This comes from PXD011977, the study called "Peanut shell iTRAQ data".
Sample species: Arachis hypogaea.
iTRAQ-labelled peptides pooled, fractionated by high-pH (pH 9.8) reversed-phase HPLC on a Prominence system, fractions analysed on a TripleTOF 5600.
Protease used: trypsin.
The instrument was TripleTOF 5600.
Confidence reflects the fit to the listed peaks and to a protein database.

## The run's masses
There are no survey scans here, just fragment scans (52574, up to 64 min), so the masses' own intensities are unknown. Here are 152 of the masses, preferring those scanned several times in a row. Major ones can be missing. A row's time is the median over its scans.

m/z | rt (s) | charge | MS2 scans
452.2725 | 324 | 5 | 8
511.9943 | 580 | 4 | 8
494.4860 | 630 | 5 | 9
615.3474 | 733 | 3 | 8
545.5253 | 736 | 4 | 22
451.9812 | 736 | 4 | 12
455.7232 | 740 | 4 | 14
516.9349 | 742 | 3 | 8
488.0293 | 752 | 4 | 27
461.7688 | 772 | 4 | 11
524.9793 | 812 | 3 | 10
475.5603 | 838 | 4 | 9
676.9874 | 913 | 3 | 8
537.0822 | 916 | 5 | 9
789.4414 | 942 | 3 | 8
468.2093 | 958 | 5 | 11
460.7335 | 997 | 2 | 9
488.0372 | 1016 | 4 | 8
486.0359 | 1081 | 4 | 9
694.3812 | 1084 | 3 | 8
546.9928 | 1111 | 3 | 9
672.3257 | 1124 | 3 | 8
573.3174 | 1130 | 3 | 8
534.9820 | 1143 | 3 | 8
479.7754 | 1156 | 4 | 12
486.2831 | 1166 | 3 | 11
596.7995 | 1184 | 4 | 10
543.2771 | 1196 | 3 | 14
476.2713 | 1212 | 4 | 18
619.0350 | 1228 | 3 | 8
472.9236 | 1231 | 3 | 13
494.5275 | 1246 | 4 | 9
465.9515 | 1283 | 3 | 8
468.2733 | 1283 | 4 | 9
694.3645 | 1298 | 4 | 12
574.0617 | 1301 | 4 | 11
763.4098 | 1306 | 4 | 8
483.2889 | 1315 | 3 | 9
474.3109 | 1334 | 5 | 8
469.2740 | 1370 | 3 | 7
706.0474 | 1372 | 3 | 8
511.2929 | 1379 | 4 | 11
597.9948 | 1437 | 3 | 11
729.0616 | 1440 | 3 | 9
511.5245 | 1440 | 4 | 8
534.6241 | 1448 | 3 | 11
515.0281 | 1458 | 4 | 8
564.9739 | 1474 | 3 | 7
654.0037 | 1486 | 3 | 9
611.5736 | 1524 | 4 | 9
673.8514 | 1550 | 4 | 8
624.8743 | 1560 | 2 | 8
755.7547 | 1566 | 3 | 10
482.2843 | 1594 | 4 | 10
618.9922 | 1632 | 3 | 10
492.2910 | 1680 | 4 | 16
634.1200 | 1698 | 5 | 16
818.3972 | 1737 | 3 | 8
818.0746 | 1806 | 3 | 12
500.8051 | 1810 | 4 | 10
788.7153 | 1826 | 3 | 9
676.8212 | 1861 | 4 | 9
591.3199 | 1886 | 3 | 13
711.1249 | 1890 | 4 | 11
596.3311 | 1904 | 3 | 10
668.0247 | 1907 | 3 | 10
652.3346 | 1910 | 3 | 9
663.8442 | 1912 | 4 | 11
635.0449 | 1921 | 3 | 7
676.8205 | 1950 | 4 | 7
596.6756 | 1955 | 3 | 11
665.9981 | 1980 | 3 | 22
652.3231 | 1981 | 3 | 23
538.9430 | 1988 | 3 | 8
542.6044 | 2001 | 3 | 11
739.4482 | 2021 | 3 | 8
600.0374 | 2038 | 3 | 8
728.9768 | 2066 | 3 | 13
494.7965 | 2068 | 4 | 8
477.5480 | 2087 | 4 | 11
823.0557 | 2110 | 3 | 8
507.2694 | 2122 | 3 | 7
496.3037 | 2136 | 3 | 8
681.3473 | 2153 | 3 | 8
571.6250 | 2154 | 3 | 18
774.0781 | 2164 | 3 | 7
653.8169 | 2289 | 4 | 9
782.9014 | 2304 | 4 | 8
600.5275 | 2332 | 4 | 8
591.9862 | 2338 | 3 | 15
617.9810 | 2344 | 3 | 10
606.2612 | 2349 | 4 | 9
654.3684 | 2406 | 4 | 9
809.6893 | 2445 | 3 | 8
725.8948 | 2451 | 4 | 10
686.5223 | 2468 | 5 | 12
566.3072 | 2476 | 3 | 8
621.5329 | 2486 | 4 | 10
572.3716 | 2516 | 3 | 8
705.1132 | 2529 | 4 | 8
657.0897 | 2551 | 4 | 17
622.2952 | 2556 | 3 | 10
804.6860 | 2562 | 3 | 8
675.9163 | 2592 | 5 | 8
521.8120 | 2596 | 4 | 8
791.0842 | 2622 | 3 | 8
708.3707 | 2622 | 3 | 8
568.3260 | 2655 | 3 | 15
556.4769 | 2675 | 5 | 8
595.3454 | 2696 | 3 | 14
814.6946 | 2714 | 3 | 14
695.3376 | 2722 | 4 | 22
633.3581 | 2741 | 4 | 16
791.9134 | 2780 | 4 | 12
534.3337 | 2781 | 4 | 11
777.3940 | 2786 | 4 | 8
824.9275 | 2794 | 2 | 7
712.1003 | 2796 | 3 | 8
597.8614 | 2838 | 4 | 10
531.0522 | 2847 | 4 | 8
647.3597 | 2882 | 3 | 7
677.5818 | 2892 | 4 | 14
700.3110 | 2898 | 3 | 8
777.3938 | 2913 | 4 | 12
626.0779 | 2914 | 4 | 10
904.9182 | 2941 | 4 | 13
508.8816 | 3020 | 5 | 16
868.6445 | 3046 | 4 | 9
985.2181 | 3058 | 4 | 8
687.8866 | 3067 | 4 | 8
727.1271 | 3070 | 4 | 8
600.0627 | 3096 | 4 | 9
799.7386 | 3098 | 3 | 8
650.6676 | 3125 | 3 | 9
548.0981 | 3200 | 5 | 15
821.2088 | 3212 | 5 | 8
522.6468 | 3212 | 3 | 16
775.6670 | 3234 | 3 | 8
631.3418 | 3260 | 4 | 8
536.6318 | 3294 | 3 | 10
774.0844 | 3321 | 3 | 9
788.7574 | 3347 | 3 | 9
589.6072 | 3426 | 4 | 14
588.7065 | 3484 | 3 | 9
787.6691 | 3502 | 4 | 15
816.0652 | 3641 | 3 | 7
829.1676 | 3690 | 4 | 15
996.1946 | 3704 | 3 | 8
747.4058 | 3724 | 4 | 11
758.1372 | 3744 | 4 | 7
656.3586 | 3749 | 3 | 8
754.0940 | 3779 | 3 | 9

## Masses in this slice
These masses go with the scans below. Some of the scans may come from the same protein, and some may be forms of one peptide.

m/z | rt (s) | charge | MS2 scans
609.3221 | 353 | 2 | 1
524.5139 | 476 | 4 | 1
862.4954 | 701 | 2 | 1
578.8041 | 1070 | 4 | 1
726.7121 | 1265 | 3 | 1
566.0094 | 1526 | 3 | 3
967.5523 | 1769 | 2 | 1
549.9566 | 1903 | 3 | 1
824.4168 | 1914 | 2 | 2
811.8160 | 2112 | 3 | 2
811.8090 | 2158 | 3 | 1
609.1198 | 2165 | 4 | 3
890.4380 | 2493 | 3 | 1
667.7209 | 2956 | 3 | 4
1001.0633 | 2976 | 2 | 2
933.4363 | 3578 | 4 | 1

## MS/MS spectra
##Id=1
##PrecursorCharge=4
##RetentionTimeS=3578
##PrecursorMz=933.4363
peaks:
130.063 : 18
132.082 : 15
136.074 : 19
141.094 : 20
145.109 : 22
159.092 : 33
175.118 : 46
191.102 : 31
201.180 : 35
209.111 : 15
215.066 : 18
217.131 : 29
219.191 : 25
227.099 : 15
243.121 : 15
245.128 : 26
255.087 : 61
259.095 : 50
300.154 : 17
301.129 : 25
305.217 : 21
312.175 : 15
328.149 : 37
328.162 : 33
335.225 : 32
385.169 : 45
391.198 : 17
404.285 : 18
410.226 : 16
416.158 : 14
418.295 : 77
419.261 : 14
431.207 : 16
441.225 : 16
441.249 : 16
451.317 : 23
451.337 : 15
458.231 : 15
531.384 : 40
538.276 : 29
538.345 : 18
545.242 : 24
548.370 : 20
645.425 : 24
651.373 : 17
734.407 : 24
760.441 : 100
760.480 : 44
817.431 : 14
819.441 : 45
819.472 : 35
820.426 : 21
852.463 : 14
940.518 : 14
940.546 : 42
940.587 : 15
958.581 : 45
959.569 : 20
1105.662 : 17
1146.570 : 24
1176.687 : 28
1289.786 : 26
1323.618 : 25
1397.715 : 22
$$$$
Leading candidate: [iTRAQ8plex]-LINDPTFALPFWNWDAPEGM[Oxidation]EM[Oxidation]PAIFTDR
Certainty: very likely, 85%
Not ruled out: anything else (long shot, 15%)
Assigned peaks:
* 159.092 = imm W
* 175.118 = y1
* 391.198 = y3
* 410.226 = y7^2+
* 416.158 = internal NWD
* 418.295 = b1
* 431.207 = internal PFW
* 531.384 = b2
* 645.425 = b3
* 760.441 = b4
* 819.441 = y7
* 940.546 = b6-H2O

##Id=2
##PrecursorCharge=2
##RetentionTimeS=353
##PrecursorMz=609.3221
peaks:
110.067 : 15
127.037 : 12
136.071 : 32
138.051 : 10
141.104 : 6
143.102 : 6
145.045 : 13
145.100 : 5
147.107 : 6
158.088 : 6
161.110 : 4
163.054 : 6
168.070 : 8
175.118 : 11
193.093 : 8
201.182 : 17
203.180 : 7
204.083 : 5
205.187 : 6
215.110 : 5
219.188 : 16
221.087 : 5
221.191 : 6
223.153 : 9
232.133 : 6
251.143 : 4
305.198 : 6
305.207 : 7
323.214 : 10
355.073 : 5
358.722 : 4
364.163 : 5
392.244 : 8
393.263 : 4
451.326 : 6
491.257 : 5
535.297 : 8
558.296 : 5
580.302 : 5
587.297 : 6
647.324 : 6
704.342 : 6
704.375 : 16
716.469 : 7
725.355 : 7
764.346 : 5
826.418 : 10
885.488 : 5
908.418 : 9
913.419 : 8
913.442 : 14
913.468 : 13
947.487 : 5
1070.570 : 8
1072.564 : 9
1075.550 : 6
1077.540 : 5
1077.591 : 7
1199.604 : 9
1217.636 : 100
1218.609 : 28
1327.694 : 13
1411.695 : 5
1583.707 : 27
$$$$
Leading candidate: [iTRAQ8plex]-STSFTGTGR
Certainty: very likely, 90%
Not ruled out: -
Assigned peaks:
* 175.118 = y1
* 392.244 = b1
* 491.257 = y5
* 725.355 = y7
* 1217.636 = precursor

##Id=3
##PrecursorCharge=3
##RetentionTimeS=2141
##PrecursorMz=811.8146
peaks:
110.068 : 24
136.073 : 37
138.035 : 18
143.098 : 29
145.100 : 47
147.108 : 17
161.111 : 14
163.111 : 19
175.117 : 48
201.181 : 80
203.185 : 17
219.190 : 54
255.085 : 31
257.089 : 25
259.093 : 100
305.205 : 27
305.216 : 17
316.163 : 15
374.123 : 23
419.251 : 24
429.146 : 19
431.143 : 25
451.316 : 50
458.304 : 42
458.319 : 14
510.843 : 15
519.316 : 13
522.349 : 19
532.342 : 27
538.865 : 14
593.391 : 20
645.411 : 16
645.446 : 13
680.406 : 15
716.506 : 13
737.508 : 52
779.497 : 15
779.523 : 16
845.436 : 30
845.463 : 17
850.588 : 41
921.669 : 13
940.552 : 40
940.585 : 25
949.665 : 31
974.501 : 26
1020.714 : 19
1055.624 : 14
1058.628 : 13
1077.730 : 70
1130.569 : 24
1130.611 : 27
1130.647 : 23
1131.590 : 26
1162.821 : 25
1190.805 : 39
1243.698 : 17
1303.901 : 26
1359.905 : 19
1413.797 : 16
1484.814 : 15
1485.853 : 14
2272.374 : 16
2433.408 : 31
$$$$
Leading candidate: [iTRAQ8plex]-K[iTRAQ8plex]LVAGLLGVESGQDAVIR
Certainty: near certain, 99%
Not ruled out: -
Assigned peaks:
* 175.117 = y1
* 458.304 = y4
* 737.508 = b1
* 845.436 = y8
* 850.588 = b2
* 921.669 = a3
* 949.665 = b3
* 974.501 = y9
* 1020.714 = b4
* 1077.730 = b5
* 1130.569 = y11
* 1190.805 = b6
* 1303.901 = b7
* 1413.797 = y14
* 1484.814 = y15

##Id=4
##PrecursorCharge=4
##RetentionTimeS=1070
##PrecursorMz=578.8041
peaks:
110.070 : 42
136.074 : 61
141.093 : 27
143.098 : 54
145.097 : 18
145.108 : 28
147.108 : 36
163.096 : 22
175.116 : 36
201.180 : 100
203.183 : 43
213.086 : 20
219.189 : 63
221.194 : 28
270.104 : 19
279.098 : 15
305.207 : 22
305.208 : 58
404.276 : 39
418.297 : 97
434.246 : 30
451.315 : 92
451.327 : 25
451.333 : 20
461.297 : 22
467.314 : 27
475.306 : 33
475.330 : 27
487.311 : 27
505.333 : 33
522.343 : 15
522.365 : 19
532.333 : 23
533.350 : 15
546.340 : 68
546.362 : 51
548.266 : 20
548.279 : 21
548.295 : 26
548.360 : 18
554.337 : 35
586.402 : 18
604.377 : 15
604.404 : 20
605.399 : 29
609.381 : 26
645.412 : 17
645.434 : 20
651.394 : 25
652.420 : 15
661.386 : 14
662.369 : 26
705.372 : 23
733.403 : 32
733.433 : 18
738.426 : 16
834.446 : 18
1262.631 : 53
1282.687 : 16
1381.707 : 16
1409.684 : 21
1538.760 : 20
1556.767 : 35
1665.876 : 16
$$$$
Leading candidate: [iTRAQ8plex]-INQDTDRDFFM[Oxidation]SAK[iTRAQ8plex]
Certainty: near certain, 99%
Not ruled out: -
Assigned peaks:
* 418.297 = b1
* 451.315 = y1
* 505.333 = y2-NH3
* 522.365 = y2
* 532.333 = b2
* 609.381 = y3
* 738.426 = y4-H2O
* 1262.631 = b8
* 1409.684 = b9
* 1538.760 = b10-H2O
* 1556.767 = b10

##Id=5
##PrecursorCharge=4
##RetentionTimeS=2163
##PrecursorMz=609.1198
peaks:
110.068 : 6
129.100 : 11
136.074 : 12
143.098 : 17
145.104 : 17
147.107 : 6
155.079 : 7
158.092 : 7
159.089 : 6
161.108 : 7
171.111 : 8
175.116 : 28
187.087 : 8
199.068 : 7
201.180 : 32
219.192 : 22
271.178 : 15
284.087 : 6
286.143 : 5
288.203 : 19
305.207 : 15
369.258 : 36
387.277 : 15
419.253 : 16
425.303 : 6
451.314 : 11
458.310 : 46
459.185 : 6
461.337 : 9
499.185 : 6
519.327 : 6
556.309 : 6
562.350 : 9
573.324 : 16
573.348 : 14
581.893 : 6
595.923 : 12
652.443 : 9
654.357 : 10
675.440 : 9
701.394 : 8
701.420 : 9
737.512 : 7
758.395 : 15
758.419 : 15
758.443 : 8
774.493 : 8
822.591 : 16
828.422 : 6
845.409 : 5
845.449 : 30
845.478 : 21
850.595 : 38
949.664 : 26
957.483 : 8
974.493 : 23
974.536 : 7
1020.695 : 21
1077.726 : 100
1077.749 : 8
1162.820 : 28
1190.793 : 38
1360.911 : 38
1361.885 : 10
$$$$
The same neutral mass as scan 3, in a different charge state and at about the same time. Recurring here: scan 3's b3, b4, b5, b6, y1, y4, y8 and y9.
Leading candidate: [iTRAQ8plex]-K[iTRAQ8plex]LVAGLLGVESGQDAVIR
Certainty: near certain, 99%
Not ruled out: -
Assigned peaks:
* 158.092 = y1-NH3
* 171.111 = internal VA
* 175.116 = y1
* 271.178 = y2-NH3
* 288.203 = y2
* 369.258 = b1^2+
* 387.277 = y3
* 458.310 = y4
* 556.309 = y5-NH3
* 573.324 = y5
* 652.443 = b7^2+
* 701.394 = y6
* 737.512 = b1
* 758.419 = y7
* 822.591 = a2
* 828.422 = y8-NH3
* 845.449 = y8
* 850.595 = b2
* 949.664 = b3
* 957.483 = y9-NH3
* 974.493 = y9
* 1020.695 = b4
* 1077.726 = b5
* 1190.793 = b6
* 1360.911 = b8

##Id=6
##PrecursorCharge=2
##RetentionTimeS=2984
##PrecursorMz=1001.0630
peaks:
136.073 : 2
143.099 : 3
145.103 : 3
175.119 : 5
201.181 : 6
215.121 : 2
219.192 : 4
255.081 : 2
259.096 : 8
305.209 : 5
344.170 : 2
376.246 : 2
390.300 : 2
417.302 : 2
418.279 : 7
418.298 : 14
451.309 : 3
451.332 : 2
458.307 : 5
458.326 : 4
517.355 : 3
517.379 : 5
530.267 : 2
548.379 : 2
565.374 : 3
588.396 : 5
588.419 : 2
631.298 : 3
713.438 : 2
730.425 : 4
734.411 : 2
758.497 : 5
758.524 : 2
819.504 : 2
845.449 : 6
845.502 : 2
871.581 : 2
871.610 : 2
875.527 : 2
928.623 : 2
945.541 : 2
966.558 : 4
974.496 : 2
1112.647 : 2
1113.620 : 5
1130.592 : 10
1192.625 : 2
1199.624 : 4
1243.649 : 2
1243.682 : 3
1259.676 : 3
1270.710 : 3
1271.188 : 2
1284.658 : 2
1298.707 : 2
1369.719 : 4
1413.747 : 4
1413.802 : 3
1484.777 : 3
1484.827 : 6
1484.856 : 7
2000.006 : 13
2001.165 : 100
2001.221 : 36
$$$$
Relative to scan 3, this peptide measures about 432.31 Da lighter. The peaks in common include that scan's y1, y4, y8, y9, y11 and y15. Moved by the same mass: that scan's b3 to 517.355 (b2 here), b4 to 588.396 (b3 here), b6 to 758.497 (b5 here), b7 to 871.581 (b6 here).
Leading candidate: [iTRAQ8plex]-LVAGLLGVESGQDAVIR
Certainty: near certain, 99%
Not ruled out: -
Assigned peaks:
* 175.119 = y1
* 390.300 = a1
* 418.298 = b1
* 458.307 = y4
* 517.355 = b2
* 588.396 = b3
* 758.497 = b5
* 845.449 = y8
* 871.581 = b6
* 928.623 = b7
* 974.496 = y9
* 1130.592 = y11
* 1243.649 = y12
* 1413.747 = y14
* 1484.827 = y15
* 2001.165 = precursor

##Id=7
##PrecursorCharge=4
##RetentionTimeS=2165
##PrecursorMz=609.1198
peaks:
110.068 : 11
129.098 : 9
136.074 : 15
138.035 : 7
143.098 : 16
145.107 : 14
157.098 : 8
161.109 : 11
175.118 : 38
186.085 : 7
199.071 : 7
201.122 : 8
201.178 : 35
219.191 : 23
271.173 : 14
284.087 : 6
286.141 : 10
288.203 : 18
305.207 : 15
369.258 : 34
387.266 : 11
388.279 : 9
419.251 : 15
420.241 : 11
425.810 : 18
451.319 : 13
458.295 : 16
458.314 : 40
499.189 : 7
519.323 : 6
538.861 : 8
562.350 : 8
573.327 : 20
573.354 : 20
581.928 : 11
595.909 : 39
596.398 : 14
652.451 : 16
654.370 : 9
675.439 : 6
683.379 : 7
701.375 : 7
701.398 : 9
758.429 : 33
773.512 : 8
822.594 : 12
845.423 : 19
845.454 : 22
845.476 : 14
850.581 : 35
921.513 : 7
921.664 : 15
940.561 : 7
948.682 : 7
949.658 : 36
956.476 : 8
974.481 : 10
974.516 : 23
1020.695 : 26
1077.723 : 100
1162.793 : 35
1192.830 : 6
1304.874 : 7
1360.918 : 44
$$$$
The same precursor as scan 5 and at about the same time. Shared peaks include scan 5's y1, y2, y4, y5, y6, y7, y8 and y9.
Leading candidate: [iTRAQ8plex]-K[iTRAQ8plex]LVAGLLGVESGQDAVIR
Certainty: near certain, 99%
Not ruled out: -
Assigned peaks:
* 157.098 = internal GV
* 175.118 = y1
* 186.085 = internal GQ
* 271.173 = y2-NH3
* 286.141 = internal GVE
* 288.203 = y2
* 369.258 = b1^2+
* 387.266 = y3
* 425.810 = b2^2+
* 458.314 = y4
* 573.327 = y5
* 595.909 = b6^2+
* 652.451 = b7^2+
* 683.379 = y6-H2O
* 701.398 = y6
* 758.429 = y7
* 822.594 = a2
* 845.454 = y8
* 850.581 = b2
* 921.664 = a3
* 949.658 = b3
* 956.476 = y9-H2O
* 974.481 = y9
* 1020.695 = b4
* 1077.723 = b5
* 1360.918 = b8

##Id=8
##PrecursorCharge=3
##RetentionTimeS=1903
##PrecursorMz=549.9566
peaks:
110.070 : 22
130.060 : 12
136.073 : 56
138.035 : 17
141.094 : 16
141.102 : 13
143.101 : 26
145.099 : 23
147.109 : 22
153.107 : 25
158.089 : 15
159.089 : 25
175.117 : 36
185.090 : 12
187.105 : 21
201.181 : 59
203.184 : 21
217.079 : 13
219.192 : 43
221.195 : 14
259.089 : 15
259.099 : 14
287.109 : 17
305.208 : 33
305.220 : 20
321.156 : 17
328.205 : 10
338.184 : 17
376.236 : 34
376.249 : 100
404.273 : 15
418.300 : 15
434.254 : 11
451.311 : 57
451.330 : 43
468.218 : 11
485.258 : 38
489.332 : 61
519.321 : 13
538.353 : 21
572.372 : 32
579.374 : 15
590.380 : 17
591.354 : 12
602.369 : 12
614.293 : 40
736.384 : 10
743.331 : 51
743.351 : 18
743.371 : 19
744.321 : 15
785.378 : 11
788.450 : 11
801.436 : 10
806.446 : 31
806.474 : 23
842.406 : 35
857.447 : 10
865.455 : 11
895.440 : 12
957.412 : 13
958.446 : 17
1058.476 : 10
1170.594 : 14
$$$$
Leading candidate: [iTRAQ8plex]-ALTTDVEEFYR
Certainty: near certain, 99%
Not ruled out: -
Assigned peaks:
* 136.073 = imm Y
* 175.117 = y1
* 321.156 = y2-NH3
* 338.184 = y2
* 376.249 = b1
* 468.218 = y3-NH3
* 485.258 = y3
* 489.332 = b2
* 572.372 = b3-H2O
* 590.380 = b3
* 614.293 = y4
* 743.331 = y5
* 788.450 = b5-H2O
* 806.446 = b5
* 842.406 = y6
* 957.412 = y7
* 1058.476 = y8

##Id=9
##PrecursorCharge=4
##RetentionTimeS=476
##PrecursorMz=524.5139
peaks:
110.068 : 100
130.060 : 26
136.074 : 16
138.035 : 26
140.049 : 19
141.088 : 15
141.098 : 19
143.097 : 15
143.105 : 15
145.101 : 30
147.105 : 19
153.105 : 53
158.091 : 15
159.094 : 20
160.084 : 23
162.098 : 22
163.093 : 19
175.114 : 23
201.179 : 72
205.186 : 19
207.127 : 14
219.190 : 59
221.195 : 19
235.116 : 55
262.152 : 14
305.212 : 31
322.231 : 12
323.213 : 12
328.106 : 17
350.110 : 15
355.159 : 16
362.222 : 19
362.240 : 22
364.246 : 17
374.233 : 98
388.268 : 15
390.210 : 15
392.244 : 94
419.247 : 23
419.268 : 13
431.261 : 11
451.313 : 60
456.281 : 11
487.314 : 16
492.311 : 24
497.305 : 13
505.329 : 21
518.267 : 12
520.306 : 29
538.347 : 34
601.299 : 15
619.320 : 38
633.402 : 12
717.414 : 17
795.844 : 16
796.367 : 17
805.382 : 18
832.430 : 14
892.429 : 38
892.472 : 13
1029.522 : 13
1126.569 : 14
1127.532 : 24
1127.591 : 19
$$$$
Leading candidate: [iTRAQ8plex]-SLPDDHPHSWTQQSR
Certainty: near certain, 99%
Not ruled out: -
Assigned peaks:
* 110.068 = imm H
* 158.091 = y1-NH3
* 159.094 = imm W
* 262.152 = y2
* 305.212 = cleaved tag
* 364.246 = a1
* 390.210 = y3
* 392.244 = b1
* 487.314 = b2-H2O
* 505.329 = b2
* 518.267 = y4
* 601.299 = y5-H2O
* 619.320 = y5
* 717.414 = b4
* 795.844 = y13^2+
* 805.382 = y6
* 832.430 = b5
* 892.429 = y7

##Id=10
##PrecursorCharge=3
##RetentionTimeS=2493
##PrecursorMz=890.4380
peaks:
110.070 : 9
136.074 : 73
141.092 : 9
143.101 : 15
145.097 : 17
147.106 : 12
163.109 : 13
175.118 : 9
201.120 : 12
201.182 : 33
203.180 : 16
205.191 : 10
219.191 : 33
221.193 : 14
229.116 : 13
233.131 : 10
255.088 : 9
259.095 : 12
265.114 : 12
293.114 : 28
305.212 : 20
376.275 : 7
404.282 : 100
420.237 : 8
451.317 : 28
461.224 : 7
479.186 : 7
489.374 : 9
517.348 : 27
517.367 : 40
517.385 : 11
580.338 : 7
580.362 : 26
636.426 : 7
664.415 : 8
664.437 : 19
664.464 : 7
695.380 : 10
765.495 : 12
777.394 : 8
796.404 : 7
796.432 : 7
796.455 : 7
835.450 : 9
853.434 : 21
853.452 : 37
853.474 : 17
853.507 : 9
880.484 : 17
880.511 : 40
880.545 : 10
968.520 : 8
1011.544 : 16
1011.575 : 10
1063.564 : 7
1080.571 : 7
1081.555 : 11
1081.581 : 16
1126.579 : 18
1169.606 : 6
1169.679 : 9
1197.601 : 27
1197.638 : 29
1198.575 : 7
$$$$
Leading candidate: [iTRAQ8plex]-VLFTDMN[Deamidated]AYEVDLGTDEK[iTRAQ8plex]
Certainty: near certain, 99%
Not ruled out: -
Assigned peaks:
* 136.074 = imm Y
* 293.114 = internal YE
* 305.212 = cleaved tag
* 404.282 = b1
* 451.317 = y1
* 489.374 = a2
* 517.367 = b2
* 580.362 = y2
* 636.426 = a3
* 664.437 = b3
* 695.380 = y3
* 765.495 = b4
* 796.432 = y4
* 835.450 = y5-H2O
* 853.452 = y5
* 880.511 = b5
* 1011.544 = b6
* 1063.564 = y7-H2O
* 1081.581 = y7
* 1126.579 = b7
* 1197.601 = b8

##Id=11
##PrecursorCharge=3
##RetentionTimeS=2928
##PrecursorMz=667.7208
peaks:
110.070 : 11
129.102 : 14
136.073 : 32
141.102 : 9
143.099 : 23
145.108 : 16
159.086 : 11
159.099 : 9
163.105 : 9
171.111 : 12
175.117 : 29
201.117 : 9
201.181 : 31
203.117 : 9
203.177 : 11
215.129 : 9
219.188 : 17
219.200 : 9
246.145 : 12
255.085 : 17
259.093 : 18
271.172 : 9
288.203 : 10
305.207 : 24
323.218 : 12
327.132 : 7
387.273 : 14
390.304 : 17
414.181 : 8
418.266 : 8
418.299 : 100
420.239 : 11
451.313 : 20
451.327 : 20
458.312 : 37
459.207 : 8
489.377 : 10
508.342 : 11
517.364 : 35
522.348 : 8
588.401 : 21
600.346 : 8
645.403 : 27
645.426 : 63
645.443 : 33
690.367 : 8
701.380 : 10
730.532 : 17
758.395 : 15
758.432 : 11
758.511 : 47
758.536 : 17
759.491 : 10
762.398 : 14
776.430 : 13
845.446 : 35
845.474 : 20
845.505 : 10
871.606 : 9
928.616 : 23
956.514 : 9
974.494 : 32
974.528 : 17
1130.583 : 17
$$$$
The same neutral mass as scan 6, in a different charge state. Shared peaks include scan 6's b3, b5, b7, y1, y4, y8, y9 and y11.
Leading candidate: [iTRAQ8plex]-LVAGLLGVESGQDAVIR
Certainty: near certain, 99%
Not ruled out: -
Assigned peaks:
* 175.117 = y1
* 271.172 = y2-NH3
* 288.203 = y2
* 387.273 = y3
* 390.304 = a1
* 418.299 = b1
* 458.312 = y4
* 489.377 = a2
* 517.364 = b2
* 588.401 = b3
* 645.426 = b4
* 701.380 = y6
* 758.511 = b5
* 845.446 = y8
* 871.606 = b6
* 928.616 = b7
* 974.494 = y9
* 1130.583 = y11

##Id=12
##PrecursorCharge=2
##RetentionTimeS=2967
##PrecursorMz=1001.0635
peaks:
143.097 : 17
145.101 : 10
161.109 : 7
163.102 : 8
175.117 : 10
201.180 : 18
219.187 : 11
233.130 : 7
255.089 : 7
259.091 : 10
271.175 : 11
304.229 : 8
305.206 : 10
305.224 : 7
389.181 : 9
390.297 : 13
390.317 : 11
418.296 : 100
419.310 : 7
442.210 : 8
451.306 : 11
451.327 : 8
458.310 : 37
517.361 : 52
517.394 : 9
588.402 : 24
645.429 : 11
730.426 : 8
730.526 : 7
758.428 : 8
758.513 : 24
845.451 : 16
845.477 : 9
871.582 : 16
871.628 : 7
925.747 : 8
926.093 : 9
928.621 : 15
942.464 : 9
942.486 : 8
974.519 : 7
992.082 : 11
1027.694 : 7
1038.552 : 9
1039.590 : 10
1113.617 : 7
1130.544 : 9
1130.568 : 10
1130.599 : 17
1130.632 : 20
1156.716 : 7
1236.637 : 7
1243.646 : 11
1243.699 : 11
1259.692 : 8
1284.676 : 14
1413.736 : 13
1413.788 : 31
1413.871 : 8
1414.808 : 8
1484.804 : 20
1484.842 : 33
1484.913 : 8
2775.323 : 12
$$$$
Same precursor as scan 6 and at about the same time. Recurring here: scan 6's b6, b7, y1, y4, y8, y11, y12 and y15.
Leading candidate: [iTRAQ8plex]-LVAGLLGVESGQDAVIR
Certainty: near certain, 99%
Not ruled out: -
Assigned peaks:
* 175.117 = y1
* 271.175 = y2-NH3
* 390.297 = a1
* 418.296 = b1
* 458.310 = y4
* 517.361 = b2
* 588.402 = b3
* 645.429 = b4
* 758.428 = y7
* 758.513 = b5
* 845.451 = y8
* 871.582 = b6
* 928.621 = b7
* 992.082 = precursor-H2O^2+
* 1027.694 = b8
* 1130.568 = y11
* 1156.716 = b9
* 1243.646 = y12
* 1413.788 = y14
* 1484.804 = y15

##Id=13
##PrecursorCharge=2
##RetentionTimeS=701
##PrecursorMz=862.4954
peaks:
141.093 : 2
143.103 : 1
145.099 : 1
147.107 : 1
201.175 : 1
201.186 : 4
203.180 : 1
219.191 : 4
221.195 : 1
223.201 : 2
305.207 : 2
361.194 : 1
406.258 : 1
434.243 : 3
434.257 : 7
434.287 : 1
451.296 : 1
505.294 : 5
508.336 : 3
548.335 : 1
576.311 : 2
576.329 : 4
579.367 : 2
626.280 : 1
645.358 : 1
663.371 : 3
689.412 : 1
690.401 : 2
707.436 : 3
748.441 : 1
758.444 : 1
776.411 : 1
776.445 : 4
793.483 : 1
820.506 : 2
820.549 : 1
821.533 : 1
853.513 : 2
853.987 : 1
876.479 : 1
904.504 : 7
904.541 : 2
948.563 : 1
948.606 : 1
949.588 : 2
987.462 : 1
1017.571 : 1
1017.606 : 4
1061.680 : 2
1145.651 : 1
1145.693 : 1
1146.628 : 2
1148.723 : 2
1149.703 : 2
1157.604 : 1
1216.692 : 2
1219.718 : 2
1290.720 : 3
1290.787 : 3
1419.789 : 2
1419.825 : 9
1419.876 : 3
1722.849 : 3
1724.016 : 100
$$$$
Leading candidate: [iTRAQ8plex]-EAASLQIQAGK[iTRAQ8plex]
Certainty: near certain, 99%
Not ruled out: -
Assigned peaks:
* 406.258 = a1
* 434.257 = b1
* 434.287 = y1-NH3
* 505.294 = b2
* 508.336 = y2
* 548.335 = a3
* 576.329 = b3
* 579.367 = y3
* 645.358 = b4-H2O
* 663.371 = b4
* 690.401 = y4-NH3
* 707.436 = y4
* 758.444 = b5-H2O
* 776.445 = b5
* 820.506 = y5
* 853.513 = precursor-H2O^2+
* 853.987 = precursor-NH3^2+
* 904.504 = b6
* 948.563 = y6
* 1017.606 = b7
* 1061.680 = y7
* 1145.651 = b8
* 1216.692 = b9
* 1219.718 = y9
* 1290.787 = y10
* 1724.016 = precursor

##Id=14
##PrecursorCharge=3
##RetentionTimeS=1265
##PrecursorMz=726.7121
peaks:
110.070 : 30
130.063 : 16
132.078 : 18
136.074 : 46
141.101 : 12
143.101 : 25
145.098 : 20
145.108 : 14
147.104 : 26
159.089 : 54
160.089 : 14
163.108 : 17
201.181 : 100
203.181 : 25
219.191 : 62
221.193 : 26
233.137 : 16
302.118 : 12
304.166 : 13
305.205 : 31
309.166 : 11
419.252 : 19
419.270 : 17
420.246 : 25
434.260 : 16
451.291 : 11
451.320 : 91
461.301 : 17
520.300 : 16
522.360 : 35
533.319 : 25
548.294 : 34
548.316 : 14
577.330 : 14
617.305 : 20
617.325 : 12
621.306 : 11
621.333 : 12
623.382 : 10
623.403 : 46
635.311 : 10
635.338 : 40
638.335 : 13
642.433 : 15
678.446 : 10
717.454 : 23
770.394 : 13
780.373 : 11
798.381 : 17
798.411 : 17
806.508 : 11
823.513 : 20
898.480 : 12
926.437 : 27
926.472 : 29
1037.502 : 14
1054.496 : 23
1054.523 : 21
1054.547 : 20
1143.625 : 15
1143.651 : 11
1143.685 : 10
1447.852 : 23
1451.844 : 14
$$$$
Leading candidate: [iTRAQ8plex]-NESYQQWDSLTAK[iTRAQ8plex]
Certainty: near certain, 99%
Not ruled out: -
Assigned peaks:
* 136.074 = imm Y
* 159.089 = imm W
* 419.252 = b1
* 451.320 = y1
* 520.300 = a2
* 522.360 = y2
* 548.294 = b2
* 617.325 = b3-H2O
* 623.403 = y3
* 635.338 = b3
* 770.394 = a4
* 780.373 = b4-H2O
* 798.381 = b4
* 806.508 = y5-NH3
* 823.513 = y5
* 926.437 = b5
* 1037.502 = b6-NH3
* 1054.523 = b6

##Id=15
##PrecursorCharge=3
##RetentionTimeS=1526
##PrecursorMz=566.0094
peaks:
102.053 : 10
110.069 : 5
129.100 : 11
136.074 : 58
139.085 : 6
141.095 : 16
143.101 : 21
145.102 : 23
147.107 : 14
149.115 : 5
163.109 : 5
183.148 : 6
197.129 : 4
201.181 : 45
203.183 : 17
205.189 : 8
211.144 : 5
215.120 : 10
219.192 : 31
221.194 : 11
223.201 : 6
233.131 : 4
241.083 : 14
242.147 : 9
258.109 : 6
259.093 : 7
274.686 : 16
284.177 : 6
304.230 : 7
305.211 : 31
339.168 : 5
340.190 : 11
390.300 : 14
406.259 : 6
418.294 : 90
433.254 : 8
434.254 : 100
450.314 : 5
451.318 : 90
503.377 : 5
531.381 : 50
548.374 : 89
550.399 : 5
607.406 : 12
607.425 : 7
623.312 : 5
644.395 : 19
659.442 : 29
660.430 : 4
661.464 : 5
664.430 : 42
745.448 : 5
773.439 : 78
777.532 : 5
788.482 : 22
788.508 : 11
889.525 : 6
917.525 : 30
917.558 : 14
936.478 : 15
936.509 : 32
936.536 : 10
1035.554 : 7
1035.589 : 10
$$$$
Leading candidate: [iTRAQ8plex]-EPIEYVIPK[iTRAQ8plex]
Certainty: near certain, 99%
Not ruled out: -
Assigned peaks:
* 136.074 = imm Y
* 211.144 = internal PI
* 274.686 = y2^2+
* 340.190 = internal PIE
* 406.259 = a1
* 434.254 = b1
* 451.318 = y1
* 548.374 = y2
* 644.395 = b3
* 661.464 = y3
* 745.448 = a4
* 773.439 = b4
* 936.509 = b5
* 1035.554 = b6
* 1035.589 = y6-NH3
Probable co-eluting peptide: [iTRAQ8plex]-ILQEEIGGVK[iTRAQ8plex] (3+), giving b2 531.381, y3 607.406, b3 659.442, y4 664.430, b4 788.482, b5 917.525

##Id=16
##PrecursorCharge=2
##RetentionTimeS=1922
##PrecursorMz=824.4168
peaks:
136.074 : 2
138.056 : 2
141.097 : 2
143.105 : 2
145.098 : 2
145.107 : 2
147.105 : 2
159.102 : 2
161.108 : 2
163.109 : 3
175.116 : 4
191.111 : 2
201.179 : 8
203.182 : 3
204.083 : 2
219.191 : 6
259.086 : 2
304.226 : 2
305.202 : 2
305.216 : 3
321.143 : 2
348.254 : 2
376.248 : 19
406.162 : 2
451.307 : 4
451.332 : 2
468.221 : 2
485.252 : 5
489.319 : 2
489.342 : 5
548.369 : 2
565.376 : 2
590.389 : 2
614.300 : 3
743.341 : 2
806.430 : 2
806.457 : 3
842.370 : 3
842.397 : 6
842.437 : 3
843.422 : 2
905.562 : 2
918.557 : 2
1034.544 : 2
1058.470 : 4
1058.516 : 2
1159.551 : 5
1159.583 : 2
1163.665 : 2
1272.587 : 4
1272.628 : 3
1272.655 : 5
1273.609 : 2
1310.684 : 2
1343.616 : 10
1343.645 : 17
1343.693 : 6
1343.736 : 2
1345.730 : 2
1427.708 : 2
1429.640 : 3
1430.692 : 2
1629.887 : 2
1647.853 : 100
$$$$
The same neutral mass as scan 8, at another charge and at about the same time. The peaks in common include scan 8's b3, b5, y1, y3, y4, y5, y6 and y8.
Leading candidate: [iTRAQ8plex]-ALTTDVEEFYR
Certainty: near certain, 99%
Not ruled out: -
Assigned peaks:
* 136.074 = imm Y
* 175.116 = y1
* 305.216 = cleaved tag
* 348.254 = a1
* 376.248 = b1
* 406.162 = internal EEF
* 468.221 = y3-NH3
* 485.252 = y3
* 489.342 = b2
* 590.389 = b3
* 614.300 = y4
* 743.341 = y5
* 806.457 = b5
* 842.397 = y6
* 1058.470 = y8
* 1272.628 = y10
* 1310.684 = b9
* 1647.853 = precursor

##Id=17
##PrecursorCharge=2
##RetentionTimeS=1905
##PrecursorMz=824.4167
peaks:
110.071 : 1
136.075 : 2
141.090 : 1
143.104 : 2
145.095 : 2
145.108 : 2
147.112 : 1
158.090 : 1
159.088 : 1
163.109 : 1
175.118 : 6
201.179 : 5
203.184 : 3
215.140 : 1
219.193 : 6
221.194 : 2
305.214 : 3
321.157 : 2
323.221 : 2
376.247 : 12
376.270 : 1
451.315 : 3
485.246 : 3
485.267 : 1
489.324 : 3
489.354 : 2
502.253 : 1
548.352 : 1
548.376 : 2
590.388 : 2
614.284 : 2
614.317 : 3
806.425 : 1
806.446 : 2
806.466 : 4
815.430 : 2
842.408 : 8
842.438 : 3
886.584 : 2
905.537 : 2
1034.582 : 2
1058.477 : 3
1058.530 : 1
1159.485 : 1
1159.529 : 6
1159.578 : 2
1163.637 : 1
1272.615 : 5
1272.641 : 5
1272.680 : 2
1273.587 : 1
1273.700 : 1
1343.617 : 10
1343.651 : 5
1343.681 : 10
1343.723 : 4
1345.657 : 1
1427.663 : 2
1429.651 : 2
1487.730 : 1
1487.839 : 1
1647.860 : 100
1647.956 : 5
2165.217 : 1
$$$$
Same precursor as scan 16 and at about the same time. The peaks in common include scan 16's b1, b3, b5, y1, y3, y6, y8 and y10.
Leading candidate: [iTRAQ8plex]-ALTTDVEEFYR
Certainty: near certain, 99%
Not ruled out: -
Assigned peaks:
* 136.075 = imm Y
* 158.090 = y1-NH3
* 175.118 = y1
* 305.214 = cleaved tag
* 321.157 = y2-NH3
* 376.247 = b1
* 485.246 = y3
* 489.324 = b2
* 590.388 = b3
* 614.284 = y4
* 806.446 = b5
* 815.430 = precursor-H2O^2+
* 842.408 = y6
* 905.537 = b6
* 1034.582 = b7
* 1058.477 = y8
* 1159.529 = y9
* 1272.615 = y10
* 1647.860 = precursor

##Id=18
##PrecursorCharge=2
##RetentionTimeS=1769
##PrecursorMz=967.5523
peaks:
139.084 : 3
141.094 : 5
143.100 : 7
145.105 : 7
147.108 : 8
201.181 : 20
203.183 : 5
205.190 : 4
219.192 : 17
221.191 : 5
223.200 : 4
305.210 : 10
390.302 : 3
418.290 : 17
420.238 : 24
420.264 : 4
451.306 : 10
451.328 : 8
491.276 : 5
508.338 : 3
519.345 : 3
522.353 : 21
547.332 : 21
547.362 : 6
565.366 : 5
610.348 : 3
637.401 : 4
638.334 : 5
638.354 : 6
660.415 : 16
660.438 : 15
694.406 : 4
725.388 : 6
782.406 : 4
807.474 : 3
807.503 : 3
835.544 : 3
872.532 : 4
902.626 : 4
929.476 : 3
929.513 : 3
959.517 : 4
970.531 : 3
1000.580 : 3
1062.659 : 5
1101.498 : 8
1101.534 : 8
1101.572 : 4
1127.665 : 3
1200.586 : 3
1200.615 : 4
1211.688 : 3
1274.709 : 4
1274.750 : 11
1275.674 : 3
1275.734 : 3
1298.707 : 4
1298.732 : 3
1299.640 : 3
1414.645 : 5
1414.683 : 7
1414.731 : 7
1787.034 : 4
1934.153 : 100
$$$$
Leading candidate: [iTRAQ8plex]-LEIPDGVVIENK[iTRAQ8plex]
Certainty: near certain, 99%
Not ruled out: -
Assigned peaks:
* 305.210 = cleaved tag
* 390.302 = a1
* 418.290 = b1
* 451.306 = y1
* 519.345 = a2
* 547.332 = b2
* 660.415 = b3
* 694.406 = y3
* 807.474 = y4
* 929.513 = b6
* 1127.665 = b8
* 1274.709 = y9

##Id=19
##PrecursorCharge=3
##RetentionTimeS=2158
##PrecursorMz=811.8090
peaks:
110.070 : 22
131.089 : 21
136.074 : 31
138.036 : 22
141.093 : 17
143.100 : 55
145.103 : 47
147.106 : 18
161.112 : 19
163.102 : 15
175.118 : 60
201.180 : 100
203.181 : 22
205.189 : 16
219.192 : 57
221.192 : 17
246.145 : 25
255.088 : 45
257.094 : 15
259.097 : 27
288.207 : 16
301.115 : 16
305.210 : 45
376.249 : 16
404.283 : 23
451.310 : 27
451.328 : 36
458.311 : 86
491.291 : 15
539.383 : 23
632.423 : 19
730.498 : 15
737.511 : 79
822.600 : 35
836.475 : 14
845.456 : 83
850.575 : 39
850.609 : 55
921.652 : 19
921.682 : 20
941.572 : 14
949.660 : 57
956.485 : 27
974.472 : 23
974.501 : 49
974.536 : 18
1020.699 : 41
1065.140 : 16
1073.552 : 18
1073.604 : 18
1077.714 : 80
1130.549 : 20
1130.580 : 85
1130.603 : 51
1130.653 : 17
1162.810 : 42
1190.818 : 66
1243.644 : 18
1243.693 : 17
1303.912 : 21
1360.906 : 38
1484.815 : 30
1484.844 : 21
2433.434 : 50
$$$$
The same precursor as scan 3 and at about the same time. The peaks in common include scan 3's b6, b7, y1, y4, y8, y9, y11 and y15.
Leading candidate: [iTRAQ8plex]-K[iTRAQ8plex]LVAGLLGVESGQDAVIR
Certainty: near certain, 99%
Not ruled out: -
Assigned peaks:
* 175.118 = y1
* 288.207 = y2
* 301.115 = internal GQD
* 458.311 = y4
* 730.498 = b9^2+
* 737.511 = b1
* 822.600 = a2
* 845.456 = y8
* 850.609 = b2
* 921.682 = a3
* 949.660 = b3
* 956.485 = y9-H2O
* 974.501 = y9
* 1020.699 = b4
* 1065.140 = b16-NH3^2+
* 1073.552 = y10
* 1077.714 = b5
* 1130.580 = y11
* 1162.810 = a6
* 1190.818 = b6
* 1243.644 = y12
* 1303.912 = b7
* 1360.906 = b8
* 1484.815 = y15

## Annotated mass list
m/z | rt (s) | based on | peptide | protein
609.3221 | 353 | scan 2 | [iTRAQ8plex]-STSFTGTGR | UBX domain-containing protein (A0A445AXX4)
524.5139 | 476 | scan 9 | [iTRAQ8plex]-SLPDDHPHSWTQQSR | Tyrosinase copper-binding domain-containing protein (A0A445DP80)
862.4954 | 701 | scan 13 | [iTRAQ8plex]-EAASLQIQAGK[iTRAQ8plex] | UTP--glucose-1-phosphate uridylyltransferase (A0A445AFK9)
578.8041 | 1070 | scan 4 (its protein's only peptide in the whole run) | [iTRAQ8plex]-INQDTDRDFFM[Oxidation]SAK[iTRAQ8plex] | ATP-dependent Clp protease proteolytic subunit (A0A6B9V8I4) (rests on one peptide)
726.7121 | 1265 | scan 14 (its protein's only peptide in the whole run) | [iTRAQ8plex]-NESYQQWDSLTAK[iTRAQ8plex] | Maltose excess protein (A0A445A778) (rests on one peptide)
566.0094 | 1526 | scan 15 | [iTRAQ8plex]-EPIEYVIPK[iTRAQ8plex] | Tyrosinase copper-binding domain-containing protein (A0A445DP80)
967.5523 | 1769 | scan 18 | [iTRAQ8plex]-LEIPDGVVIENK[iTRAQ8plex] | UTP--glucose-1-phosphate uridylyltransferase (A0A445AFK9)
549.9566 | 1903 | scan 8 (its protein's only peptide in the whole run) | [iTRAQ8plex]-ALTTDVEEFYR | PHD finger protein ALFIN-LIKE (A0A445A1X3) (rests on one peptide)
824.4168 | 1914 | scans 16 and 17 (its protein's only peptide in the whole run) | [iTRAQ8plex]-ALTTDVEEFYR | PHD finger protein ALFIN-LIKE (A0A445A1X3) (rests on one peptide)
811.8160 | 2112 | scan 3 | [iTRAQ8plex]-K[iTRAQ8plex]LVAGLLGVESGQDAVIR | Desiccation-related protein PCC13-62 (A0A445AWA2)
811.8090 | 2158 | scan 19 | [iTRAQ8plex]-K[iTRAQ8plex]LVAGLLGVESGQDAVIR | Desiccation-related protein PCC13-62 (A0A445AWA2)
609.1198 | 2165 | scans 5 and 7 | [iTRAQ8plex]-K[iTRAQ8plex]LVAGLLGVESGQDAVIR | Desiccation-related protein PCC13-62 (A0A445AWA2)
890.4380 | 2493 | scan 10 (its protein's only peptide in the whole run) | [iTRAQ8plex]-VLFTDMN[Deamidated]AYEVDLGTDEK[iTRAQ8plex] | 20 kDa chaperonin-like (A0A6B9V6B8) (rests on one peptide)
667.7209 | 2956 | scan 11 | [iTRAQ8plex]-LVAGLLGVESGQDAVIR | Desiccation-related protein PCC13-62 (A0A445AWA2)
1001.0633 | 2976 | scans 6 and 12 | [iTRAQ8plex]-LVAGLLGVESGQDAVIR | Desiccation-related protein PCC13-62 (A0A445AWA2)
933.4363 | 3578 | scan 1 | [iTRAQ8plex]-LINDPTFALPFWNWDAPEGM[Oxidation]EM[Oxidation]PAIFTDR | Tyrosinase copper-binding domain-containing protein (A0A445DP80)

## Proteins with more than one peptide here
- Scans 1, 9 and 15: 3 peptides of Tyrosinase copper-binding domain-containing protein (Ahy_A03g010959, A0A445DP80). These scans cover residues 113-121, 149-163 and 209-237 of its 573 residues.
- Scans 3, 5, 6, 7, 11, 12 and 19: 2 peptides of Desiccation-related protein PCC13-62 (Ahy_B01g055454, A0A445AWA2). These scans cover residues 178-195 of its 304 residues.
- Scans 13 and 18: 2 peptides of UTP--glucose-1-phosphate uridylyltransferase (Ahy_B02g058868, A0A445AFK9). These scans cover residues 204-214 and 587-598 of its 608 residues.